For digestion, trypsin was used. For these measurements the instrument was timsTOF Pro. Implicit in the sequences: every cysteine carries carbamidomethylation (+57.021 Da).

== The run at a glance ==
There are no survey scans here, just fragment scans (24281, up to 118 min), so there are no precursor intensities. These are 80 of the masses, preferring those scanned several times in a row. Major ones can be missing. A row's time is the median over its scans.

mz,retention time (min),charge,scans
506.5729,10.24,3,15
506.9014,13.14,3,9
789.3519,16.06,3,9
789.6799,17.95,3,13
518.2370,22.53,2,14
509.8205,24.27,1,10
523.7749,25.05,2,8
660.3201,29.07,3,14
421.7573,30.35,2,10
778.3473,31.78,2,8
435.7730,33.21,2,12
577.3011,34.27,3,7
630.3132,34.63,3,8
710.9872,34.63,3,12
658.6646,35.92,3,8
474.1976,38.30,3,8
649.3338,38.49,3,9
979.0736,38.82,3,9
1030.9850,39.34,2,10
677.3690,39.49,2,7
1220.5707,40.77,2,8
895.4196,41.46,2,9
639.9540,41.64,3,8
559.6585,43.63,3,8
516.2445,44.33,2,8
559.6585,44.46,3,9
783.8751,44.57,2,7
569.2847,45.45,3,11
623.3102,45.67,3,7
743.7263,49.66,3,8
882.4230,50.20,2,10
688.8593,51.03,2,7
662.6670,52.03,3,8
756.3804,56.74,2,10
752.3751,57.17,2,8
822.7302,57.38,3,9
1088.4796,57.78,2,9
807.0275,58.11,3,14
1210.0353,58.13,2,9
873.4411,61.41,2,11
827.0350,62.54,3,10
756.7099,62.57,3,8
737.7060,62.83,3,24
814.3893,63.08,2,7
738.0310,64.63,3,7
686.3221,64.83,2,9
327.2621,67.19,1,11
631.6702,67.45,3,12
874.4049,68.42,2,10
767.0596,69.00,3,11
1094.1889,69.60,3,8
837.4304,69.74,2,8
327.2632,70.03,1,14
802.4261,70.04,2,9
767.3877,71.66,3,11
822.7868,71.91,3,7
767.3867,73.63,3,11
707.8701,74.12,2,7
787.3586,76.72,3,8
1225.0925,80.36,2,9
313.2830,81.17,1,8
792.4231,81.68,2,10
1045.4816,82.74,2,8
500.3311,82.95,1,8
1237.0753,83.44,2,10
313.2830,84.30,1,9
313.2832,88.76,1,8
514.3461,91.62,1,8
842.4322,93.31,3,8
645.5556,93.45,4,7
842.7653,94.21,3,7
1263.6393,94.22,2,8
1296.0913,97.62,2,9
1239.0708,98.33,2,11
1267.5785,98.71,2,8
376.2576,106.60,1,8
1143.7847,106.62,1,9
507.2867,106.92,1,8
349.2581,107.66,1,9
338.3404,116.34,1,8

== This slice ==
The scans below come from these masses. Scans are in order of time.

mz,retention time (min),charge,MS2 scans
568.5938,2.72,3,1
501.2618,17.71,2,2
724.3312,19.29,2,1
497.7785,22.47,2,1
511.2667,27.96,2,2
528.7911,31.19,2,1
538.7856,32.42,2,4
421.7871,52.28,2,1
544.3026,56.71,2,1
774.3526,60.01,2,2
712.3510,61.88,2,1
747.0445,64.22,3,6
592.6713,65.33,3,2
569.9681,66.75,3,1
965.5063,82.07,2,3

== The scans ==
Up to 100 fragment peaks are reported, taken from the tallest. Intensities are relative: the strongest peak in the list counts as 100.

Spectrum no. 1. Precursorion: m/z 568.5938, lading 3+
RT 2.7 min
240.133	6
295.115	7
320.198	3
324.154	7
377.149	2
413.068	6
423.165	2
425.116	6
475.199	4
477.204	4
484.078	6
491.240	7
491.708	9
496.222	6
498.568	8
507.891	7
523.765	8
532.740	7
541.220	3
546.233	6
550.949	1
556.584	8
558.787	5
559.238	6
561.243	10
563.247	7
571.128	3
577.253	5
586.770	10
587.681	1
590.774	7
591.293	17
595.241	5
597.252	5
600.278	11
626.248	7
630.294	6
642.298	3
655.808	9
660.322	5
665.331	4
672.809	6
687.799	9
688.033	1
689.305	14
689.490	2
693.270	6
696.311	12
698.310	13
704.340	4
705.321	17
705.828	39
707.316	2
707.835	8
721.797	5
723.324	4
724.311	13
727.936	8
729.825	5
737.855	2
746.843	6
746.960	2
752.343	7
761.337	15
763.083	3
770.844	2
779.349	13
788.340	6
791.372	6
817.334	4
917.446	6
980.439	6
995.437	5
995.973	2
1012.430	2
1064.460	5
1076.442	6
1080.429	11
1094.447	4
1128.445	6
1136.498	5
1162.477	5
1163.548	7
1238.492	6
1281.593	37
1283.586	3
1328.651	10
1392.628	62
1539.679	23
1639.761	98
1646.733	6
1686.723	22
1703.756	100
Peptide: FM[Oxidation]QTAQEKM[Oxidation]EEATK (medium)
Fragment ions: 724.311 [y6], 491.240 [y8^2+], 590.774 [y10^2+], 1281.593 [y11], 705.321 [y12^2+], 295.115 [b2], 423.165 [b3], 595.241 [b5], 723.324 [b6], 980.439 [b8], 693.270 [b11^2+], 917.446 [y8-CH4SO], 1392.628 [y12-NH3], 696.311 [y12-H2O^2+], 1539.679 [y13-NH3], 577.253 [b5-H2O], 1238.492 [b10-H2O], 1703.756 [prec]

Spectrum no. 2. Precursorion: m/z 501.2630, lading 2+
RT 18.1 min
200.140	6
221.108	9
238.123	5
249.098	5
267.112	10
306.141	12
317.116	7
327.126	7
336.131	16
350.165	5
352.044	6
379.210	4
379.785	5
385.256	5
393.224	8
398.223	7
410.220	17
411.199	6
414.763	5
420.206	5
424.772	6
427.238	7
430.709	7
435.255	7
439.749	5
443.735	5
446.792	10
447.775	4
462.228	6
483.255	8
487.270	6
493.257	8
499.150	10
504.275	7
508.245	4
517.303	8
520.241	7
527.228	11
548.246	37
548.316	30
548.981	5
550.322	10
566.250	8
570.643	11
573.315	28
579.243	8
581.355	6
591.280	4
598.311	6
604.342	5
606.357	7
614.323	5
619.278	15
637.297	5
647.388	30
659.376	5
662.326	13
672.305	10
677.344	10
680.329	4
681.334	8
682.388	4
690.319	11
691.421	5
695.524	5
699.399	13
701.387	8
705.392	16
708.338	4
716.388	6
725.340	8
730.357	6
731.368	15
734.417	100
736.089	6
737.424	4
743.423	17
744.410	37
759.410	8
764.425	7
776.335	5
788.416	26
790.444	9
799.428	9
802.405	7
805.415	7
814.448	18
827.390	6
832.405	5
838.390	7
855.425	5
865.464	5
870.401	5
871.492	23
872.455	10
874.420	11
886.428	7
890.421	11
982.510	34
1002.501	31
Peptide: EHSVYLPR selected as M+1 (high)
Fragment ions: 385.256 [y3], 548.316 [y4], 647.388 [y5], 734.417 [y6], 871.492 [y7], 267.112 [b2], 427.238 [y7-H2O^2+], 249.098 [b2-H2O], 336.131 [b3-H2O]

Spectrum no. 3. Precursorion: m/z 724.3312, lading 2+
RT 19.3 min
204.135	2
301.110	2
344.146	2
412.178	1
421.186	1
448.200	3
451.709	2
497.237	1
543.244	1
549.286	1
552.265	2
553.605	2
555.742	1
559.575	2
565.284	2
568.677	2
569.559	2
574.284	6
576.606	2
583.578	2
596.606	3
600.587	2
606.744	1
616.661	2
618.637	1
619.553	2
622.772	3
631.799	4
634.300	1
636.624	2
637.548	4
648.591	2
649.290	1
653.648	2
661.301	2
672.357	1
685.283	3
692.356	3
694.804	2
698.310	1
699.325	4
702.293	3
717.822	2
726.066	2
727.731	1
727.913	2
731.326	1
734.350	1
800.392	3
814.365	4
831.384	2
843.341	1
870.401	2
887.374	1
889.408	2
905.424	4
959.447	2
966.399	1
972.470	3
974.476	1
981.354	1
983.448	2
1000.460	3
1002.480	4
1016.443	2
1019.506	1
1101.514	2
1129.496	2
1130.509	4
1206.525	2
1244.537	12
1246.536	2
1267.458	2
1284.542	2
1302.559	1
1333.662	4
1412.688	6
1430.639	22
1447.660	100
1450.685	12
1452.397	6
Peptide: NADEIRDSVEDGK (high)
Fragment ions: 204.135 [y2], 448.200 [y4], 634.300 [y6], 905.424 [y8], 574.284 [y10^2+], 631.799 [y11^2+], 301.110 [b3], 543.244 [b5], 814.365 [b7], 1000.460 [b9], 1129.496 [b10], 1244.537 [b11], 622.772 [b11^2+], 731.326 [y7-H2O], 565.284 [y10-H2O^2+], 983.448 [b9-NH3], 1284.542 [b12-NH3], 972.470 [a9], 1101.514 [a10], 1447.660 [prec]

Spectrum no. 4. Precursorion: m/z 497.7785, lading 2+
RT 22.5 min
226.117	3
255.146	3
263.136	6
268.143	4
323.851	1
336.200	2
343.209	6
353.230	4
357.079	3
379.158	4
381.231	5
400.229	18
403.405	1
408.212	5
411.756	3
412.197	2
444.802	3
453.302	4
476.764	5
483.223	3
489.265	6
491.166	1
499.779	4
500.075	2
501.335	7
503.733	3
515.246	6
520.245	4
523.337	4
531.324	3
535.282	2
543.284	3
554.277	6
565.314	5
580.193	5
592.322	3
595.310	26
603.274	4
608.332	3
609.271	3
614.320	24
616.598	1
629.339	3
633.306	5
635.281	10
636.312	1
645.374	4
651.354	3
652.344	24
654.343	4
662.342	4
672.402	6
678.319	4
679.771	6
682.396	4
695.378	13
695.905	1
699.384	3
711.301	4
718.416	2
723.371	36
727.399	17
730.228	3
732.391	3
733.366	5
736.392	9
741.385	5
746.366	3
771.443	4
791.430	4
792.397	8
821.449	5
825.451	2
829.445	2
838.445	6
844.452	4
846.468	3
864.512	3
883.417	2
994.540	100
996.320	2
Peptide: [Gln->pyro-Glu]-QRIVDGAPR (fairly high)
Fragment ions: 343.209 [y3], 400.229 [y4], 614.320 [y6], 727.399 [y7], 268.143 [b2], 381.231 [b3], 595.310 [b5], 652.344 [b6], 723.371 [b7], 255.146 [y2-NH3], 353.230 [a3], 695.378 [a7], 489.265 [prec-NH3^2+], 994.540 [prec], 226.117 [int(GAP)]

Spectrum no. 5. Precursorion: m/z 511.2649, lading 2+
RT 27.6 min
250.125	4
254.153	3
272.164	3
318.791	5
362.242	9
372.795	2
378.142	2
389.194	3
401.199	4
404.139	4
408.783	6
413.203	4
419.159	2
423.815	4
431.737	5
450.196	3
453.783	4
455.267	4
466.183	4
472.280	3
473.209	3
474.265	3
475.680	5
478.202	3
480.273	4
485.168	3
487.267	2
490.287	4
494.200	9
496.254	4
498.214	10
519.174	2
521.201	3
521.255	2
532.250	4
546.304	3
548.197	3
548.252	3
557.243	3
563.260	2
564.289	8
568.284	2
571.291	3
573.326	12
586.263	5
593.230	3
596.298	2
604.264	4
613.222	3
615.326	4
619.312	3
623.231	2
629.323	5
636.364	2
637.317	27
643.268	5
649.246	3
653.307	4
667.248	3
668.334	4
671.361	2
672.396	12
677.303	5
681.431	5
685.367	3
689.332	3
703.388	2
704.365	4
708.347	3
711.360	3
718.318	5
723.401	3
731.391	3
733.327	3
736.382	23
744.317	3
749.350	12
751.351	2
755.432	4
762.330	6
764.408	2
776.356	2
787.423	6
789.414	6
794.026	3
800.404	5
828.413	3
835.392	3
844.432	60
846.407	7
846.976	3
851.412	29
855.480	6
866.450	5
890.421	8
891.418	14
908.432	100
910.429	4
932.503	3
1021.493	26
Peptide: IGDVM[Oxidation]ETLK (high)
Fragment ions: 490.287 [y4], 637.317 [y5], 736.382 [y6], 851.412 [y7], 908.432 [y8], 762.330 [b7], 472.280 [y4-H2O], 619.312 [y5-H2O], 844.432 [y8-CH4SO], 890.421 [y8-H2O], 891.418 [y8-NH3], 643.268 [b6-H2O], 744.317 [b7-H2O], 419.159 [int(GDVM[Oxidation])]

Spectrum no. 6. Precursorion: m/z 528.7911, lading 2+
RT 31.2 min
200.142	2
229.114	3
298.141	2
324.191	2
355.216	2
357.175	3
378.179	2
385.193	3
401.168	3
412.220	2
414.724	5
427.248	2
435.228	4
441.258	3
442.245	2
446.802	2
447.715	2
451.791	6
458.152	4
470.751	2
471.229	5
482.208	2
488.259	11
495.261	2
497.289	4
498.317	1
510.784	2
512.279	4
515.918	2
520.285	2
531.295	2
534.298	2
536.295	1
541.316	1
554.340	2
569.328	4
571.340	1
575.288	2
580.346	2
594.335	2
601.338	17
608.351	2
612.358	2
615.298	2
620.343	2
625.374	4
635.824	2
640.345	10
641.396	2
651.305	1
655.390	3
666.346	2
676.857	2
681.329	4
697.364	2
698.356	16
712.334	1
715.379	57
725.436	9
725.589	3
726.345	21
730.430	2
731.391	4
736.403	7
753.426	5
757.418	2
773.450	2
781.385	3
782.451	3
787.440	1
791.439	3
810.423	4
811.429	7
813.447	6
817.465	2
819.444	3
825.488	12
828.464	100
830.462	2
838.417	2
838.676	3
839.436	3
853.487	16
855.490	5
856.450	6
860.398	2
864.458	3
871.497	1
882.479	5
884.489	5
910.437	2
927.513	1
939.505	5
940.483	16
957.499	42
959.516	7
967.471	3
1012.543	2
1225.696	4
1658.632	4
Peptide: VEINIRGAQG (high)
Fragment ions: 488.259 [y5], 601.338 [y6], 715.379 [y7], 828.464 [y8], 957.499 [y9], 229.114 [b2], 569.328 [b5], 725.436 [b6], 782.451 [b7], 853.487 [b8], 427.248 [b8^2+], 471.229 [y5-NH3], 698.356 [y7-NH3], 811.429 [y8-NH3], 939.505 [y9-H2O], 940.483 [y9-NH3], 470.751 [y9-NH3^2+], 324.191 [b3-H2O], 825.488 [a8], 520.285 [prec-NH3^2+], 357.175 [int(EIN)], 441.258 [int(NIRG)]

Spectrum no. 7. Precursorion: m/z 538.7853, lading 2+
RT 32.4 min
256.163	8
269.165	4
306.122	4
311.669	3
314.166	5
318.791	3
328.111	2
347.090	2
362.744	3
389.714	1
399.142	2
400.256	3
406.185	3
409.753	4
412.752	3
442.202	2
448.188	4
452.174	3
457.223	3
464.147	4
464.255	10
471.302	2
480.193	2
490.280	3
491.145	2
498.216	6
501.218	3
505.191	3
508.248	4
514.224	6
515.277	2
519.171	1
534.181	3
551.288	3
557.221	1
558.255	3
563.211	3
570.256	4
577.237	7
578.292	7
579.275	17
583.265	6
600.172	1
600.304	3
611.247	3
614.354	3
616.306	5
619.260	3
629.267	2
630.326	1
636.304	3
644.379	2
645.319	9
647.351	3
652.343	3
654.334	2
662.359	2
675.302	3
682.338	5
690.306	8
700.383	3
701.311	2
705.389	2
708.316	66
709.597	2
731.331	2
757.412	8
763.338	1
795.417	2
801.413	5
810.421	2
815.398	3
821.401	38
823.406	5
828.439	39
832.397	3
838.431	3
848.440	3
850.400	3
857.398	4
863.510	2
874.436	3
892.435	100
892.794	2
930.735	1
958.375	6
Peptide: AIALEDM[Oxidation]AVK (high)
Fragment ions: 579.275 [y5], 708.316 [y6], 821.401 [y7], 892.435 [y8], 256.163 [b3], 515.277 [y5-CH4SO], 690.306 [y6-H2O], 828.439 [y8-CH4SO], 314.166 [int(ALE)], 505.191 [int(LEDM[Oxidation])]

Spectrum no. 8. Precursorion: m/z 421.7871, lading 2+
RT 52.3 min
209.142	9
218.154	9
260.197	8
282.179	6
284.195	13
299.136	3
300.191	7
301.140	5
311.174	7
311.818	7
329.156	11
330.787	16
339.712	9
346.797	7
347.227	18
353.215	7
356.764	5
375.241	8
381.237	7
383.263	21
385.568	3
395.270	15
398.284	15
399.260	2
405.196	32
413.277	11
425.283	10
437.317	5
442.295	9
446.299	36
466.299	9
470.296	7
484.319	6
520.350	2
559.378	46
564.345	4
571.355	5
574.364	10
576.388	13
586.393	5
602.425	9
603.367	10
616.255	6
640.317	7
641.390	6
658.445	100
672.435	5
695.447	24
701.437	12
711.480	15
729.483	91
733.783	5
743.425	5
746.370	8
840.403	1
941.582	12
Peptide: IAVLVSLK (high)
Fragment ions: 260.197 [y2], 347.227 [y3], 446.299 [y4], 559.378 [y5], 658.445 [y6], 729.483 [y7], 284.195 [b3], 413.277 [prec-NH3^2+], 282.179 [int(LVS-H2O)], 300.191 [int(LVS)], 383.263 [int(AVLV)], 399.260 [int(VLVS)]

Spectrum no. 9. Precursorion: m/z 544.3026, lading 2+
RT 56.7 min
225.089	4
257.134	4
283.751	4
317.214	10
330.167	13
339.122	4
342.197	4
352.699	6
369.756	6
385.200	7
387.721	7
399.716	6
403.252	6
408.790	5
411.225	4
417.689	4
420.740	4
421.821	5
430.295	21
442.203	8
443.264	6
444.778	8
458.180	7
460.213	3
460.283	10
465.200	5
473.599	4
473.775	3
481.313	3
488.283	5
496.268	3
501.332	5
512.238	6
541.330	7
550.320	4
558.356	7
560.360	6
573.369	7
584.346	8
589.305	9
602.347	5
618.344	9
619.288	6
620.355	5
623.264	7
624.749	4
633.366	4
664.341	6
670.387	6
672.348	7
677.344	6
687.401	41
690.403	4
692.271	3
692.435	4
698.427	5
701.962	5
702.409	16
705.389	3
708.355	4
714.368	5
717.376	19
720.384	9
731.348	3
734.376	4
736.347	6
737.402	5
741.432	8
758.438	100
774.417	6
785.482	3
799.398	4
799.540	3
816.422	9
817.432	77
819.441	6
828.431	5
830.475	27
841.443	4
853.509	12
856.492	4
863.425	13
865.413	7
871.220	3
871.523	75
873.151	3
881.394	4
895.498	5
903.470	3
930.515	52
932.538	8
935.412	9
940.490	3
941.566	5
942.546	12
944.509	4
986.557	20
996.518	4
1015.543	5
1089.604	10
Peptide: TDLAEQLGLK (high)
Fragment ions: 317.214 [y3], 430.295 [y4], 558.356 [y5], 687.401 [y6], 758.438 [y7], 871.523 [y8], 986.557 [y9], 330.167 [b3], 541.330 [y5-NH3], 670.387 [y6-NH3], 853.509 [y8-H2O], 512.238 [b5-H2O]

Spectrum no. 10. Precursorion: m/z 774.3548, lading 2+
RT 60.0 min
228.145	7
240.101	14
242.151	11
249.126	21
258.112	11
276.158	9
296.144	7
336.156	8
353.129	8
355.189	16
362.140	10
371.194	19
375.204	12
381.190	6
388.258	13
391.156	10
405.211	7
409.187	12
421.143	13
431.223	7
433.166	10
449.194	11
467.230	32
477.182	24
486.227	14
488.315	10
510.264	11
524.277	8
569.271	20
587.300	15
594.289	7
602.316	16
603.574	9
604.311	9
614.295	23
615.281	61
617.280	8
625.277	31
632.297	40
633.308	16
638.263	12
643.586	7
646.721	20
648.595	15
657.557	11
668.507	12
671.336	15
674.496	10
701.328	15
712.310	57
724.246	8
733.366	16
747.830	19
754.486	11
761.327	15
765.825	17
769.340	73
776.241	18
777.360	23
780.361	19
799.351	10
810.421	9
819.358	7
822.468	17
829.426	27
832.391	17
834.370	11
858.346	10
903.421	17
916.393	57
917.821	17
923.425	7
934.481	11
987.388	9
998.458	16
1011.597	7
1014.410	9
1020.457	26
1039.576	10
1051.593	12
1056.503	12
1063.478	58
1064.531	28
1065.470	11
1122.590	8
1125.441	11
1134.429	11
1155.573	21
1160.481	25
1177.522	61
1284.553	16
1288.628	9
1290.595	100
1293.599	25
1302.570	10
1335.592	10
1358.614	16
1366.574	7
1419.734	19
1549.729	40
Peptide: EQLNFFGSDAYEK (high)
Fragment ions: 276.158 [y2], 510.264 [y4], 625.277 [y5], 712.310 [y6], 769.340 [y7], 916.393 [y8], 1063.478 [y9], 1177.522 [y10], 1290.595 [y11], 258.112 [b2], 371.194 [b3], 632.297 [b5], 923.425 [b8], 1160.481 [y10-NH3], 701.328 [y12-NH3^2+], 240.101 [b2-H2O], 467.230 [b4-H2O], 614.295 [b5-H2O], 615.281 [b5-NH3], 819.358 [b7-NH3], 1020.457 [b9-H2O], 604.311 [a5], 242.151 [int(QL)], 375.204 [int(LNF)], 409.187 [int(NFF)]

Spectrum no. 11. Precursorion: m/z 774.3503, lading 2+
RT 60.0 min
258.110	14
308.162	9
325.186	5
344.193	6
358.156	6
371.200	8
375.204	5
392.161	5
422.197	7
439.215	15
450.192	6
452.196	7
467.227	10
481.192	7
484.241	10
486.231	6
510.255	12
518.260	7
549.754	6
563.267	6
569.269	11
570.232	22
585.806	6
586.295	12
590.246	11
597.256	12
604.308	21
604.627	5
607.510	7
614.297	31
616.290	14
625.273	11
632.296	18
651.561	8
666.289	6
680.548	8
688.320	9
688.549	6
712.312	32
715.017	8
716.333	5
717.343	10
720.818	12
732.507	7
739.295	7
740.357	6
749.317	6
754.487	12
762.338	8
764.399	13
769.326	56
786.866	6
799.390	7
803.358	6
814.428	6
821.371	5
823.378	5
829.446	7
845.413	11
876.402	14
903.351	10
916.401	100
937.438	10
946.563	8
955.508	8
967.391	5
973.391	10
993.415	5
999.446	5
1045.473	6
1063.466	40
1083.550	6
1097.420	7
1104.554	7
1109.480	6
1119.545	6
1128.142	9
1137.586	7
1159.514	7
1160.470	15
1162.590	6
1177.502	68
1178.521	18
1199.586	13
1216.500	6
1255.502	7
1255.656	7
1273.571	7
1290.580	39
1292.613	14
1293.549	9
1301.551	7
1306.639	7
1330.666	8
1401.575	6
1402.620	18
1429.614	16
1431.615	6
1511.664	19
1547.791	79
Same precursor as scan 10 and at about the same time. Shared peaks include scan 10's y4, y5, y6, y7, y8, y9, y10 and y11.
Peptide: EQLNFFGSDAYEK (high)
Fragment ions: 439.215 [y3], 510.255 [y4], 625.273 [y5], 712.312 [y6], 769.326 [y7], 916.401 [y8], 1063.466 [y9], 1177.502 [y10], 1290.580 [y11], 258.110 [b2], 632.296 [b5], 1109.480 [b10], 1401.575 [b12], 422.197 [y3-NH3], 450.192 [y8-NH3^2+], 1045.473 [y9-H2O], 1159.514 [y10-H2O], 1160.470 [y10-NH3], 1273.571 [y11-NH3], 467.227 [b4-H2O], 614.297 [b5-H2O], 762.338 [b6-NH3], 1255.502 [b11-NH3], 604.308 [a5]

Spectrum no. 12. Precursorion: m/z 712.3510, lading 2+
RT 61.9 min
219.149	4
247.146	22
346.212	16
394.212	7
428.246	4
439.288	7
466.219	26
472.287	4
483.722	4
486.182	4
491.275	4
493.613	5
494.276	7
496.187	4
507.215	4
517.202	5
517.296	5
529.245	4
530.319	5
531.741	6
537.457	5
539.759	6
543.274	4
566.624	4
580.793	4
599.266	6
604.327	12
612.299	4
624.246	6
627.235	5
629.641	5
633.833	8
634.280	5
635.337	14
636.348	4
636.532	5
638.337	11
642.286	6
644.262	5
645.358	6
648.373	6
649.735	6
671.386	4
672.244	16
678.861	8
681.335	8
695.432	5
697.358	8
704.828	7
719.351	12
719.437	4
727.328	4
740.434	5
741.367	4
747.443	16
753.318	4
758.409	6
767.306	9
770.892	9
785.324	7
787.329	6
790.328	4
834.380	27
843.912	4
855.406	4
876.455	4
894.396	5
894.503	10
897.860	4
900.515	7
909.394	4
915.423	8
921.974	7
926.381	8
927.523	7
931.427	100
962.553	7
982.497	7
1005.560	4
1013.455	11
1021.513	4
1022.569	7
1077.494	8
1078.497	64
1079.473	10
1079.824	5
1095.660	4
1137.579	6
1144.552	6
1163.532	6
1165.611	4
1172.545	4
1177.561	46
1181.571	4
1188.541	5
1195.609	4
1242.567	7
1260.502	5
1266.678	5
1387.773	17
Peptide: FVVFPDDSEQLK (high)
Fragment ions: 517.296 [y4], 604.327 [y5], 719.351 [y6], 834.380 [y7], 931.427 [y8], 466.219 [y8^2+], 1078.497 [y9], 539.759 [y9^2+], 1177.561 [y10], 247.146 [b2], 346.212 [b3], 219.149 [a2], 672.244 [int(PDDSEQ)]

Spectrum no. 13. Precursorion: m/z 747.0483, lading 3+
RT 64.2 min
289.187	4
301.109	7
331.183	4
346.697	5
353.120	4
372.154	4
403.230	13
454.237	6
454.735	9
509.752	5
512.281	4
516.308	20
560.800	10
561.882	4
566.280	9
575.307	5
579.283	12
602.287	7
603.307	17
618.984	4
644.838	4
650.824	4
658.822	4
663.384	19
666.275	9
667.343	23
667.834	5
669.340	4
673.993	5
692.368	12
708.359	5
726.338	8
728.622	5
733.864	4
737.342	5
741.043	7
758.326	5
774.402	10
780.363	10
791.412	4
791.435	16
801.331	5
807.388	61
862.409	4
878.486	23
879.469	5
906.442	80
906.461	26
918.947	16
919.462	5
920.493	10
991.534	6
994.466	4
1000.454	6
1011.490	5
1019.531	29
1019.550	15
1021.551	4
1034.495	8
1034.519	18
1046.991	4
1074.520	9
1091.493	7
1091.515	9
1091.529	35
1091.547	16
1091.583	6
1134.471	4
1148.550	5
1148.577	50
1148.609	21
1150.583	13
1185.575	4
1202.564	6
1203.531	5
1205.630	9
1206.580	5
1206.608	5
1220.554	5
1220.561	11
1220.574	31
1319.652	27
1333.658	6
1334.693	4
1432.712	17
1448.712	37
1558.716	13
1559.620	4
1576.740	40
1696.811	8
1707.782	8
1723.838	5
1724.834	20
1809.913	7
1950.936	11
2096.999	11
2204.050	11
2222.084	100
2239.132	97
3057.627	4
Peptide: unidentified

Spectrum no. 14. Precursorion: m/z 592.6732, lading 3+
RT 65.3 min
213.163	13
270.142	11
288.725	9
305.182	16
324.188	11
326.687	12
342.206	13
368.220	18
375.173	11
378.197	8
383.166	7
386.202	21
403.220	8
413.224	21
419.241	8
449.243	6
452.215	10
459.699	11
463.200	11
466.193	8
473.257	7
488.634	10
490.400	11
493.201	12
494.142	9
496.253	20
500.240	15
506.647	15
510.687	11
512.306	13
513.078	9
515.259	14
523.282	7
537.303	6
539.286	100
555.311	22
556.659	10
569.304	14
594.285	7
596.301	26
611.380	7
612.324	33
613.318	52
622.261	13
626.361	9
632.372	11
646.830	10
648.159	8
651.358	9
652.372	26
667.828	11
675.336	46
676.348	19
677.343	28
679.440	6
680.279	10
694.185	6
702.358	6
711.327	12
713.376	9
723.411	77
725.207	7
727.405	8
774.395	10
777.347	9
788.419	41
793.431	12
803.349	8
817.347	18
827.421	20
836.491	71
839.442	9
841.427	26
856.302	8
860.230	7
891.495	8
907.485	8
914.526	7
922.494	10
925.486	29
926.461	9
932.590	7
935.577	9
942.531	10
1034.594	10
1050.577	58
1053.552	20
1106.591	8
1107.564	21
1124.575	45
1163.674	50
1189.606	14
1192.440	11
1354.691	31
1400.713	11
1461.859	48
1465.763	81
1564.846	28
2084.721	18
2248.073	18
Peptide: LSNAQVIDVLAIPHTGK (high)
Fragment ions: 305.182 [y3], 539.286 [y5], 652.372 [y6], 326.687 [y6^2+], 723.411 [y7], 836.491 [y8], 935.577 [y9], 1050.577 [y10], 1163.674 [y11], 1461.859 [y14], 386.202 [b4], 613.318 [b6], 841.427 [b8], 496.253 [b5-H2O], 596.301 [b6-NH3], 922.494 [b9-H2O], 1106.591 [b11-H2O], 727.405 [b14-H2O^2+]

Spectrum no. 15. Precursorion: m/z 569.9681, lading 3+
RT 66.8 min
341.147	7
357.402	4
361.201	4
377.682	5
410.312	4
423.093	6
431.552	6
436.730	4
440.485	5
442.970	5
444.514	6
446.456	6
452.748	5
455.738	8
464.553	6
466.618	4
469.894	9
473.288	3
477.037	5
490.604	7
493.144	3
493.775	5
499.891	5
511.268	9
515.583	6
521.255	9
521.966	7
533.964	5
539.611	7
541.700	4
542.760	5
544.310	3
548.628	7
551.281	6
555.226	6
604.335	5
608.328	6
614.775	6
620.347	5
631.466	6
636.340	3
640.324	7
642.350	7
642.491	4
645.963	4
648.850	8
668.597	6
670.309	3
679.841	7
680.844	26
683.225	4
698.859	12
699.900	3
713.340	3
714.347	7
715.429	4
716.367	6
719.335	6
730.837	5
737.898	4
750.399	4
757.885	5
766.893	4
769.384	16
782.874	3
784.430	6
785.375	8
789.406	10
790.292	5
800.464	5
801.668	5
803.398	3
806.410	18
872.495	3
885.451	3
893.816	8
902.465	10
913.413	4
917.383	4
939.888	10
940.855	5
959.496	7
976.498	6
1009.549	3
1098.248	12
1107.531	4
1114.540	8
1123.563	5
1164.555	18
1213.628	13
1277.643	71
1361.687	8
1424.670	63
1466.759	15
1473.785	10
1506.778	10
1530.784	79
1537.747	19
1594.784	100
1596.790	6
Peptide: IGLM[Oxidation]LDM[Oxidation]TLRDIER (medium)
Fragment ions: 1164.555 [y9], 1277.643 [y10], 1424.670 [y11], 1537.747 [y12], 769.384 [y12^2+], 1594.784 [y13], 544.310 [b5], 784.430 [y6-NH3], 1530.784 [y13-CH4SO], 548.628 [prec-CH4SO^3+]

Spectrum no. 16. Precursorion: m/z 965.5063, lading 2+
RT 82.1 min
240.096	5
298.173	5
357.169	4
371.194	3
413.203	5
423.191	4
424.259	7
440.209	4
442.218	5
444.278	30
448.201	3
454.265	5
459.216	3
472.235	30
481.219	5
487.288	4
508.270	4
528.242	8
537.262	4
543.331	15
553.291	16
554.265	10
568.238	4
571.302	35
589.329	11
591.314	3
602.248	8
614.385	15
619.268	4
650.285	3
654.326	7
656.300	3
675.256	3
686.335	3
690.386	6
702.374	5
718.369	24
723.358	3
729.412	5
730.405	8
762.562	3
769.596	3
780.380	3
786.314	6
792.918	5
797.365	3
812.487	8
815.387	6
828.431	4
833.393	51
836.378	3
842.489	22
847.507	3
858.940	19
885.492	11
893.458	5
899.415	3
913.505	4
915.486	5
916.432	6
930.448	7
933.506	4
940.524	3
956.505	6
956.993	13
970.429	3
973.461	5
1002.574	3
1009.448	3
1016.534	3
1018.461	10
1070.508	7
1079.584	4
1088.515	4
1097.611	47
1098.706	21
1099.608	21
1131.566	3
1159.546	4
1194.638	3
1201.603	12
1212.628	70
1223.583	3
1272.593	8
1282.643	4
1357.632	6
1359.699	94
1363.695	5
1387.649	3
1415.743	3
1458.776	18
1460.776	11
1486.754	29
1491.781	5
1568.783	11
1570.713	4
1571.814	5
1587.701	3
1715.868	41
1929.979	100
Peptide: TLEQVFDPSALDAVPVTK (high)
Fragment ions: 444.278 [y4], 614.385 [y6], 729.412 [y7], 842.489 [y8], 1097.611 [y11], 1212.628 [y12], 1359.699 [y13], 1458.776 [y14], 1715.868 [y16], 472.235 [b4], 571.302 [b5], 718.369 [b6], 833.393 [b7], 930.448 [b8], 1088.515 [b10], 1201.603 [b11], 1387.649 [b13], 1194.638 [y12-H2O], 553.291 [b5-H2O], 815.387 [b7-H2O], 1070.508 [b10-H2O], 956.505 [prec-H2O^2+], 956.993 [prec-NH3^2+], 298.173 [int(PVT)], 459.216 [int(VFDP)]

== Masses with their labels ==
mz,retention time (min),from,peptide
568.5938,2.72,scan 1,FM[Oxidation]QTAQEKM[Oxidation]EEATK (uncertain)
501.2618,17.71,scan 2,EHSVYLPR selected as M+1
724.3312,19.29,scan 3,NADEIRDSVEDGK
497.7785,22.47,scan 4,[Gln->pyro-Glu]-QRIVDGAPR
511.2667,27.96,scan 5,IGDVM[Oxidation]ETLK
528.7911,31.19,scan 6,VEINIRGAQG
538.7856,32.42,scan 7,AIALEDM[Oxidation]AVK
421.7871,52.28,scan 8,IAVLVSLK
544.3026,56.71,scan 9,TDLAEQLGLK
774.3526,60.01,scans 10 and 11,EQLNFFGSDAYEK
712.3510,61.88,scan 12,FVVFPDDSEQLK
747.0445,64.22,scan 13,unlabelled
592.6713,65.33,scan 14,LSNAQVIDVLAIPHTGK
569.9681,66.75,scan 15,IGLM[Oxidation]LDM[Oxidation]TLRDIER (uncertain)
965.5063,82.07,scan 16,TLEQVFDPSALDAVPVTK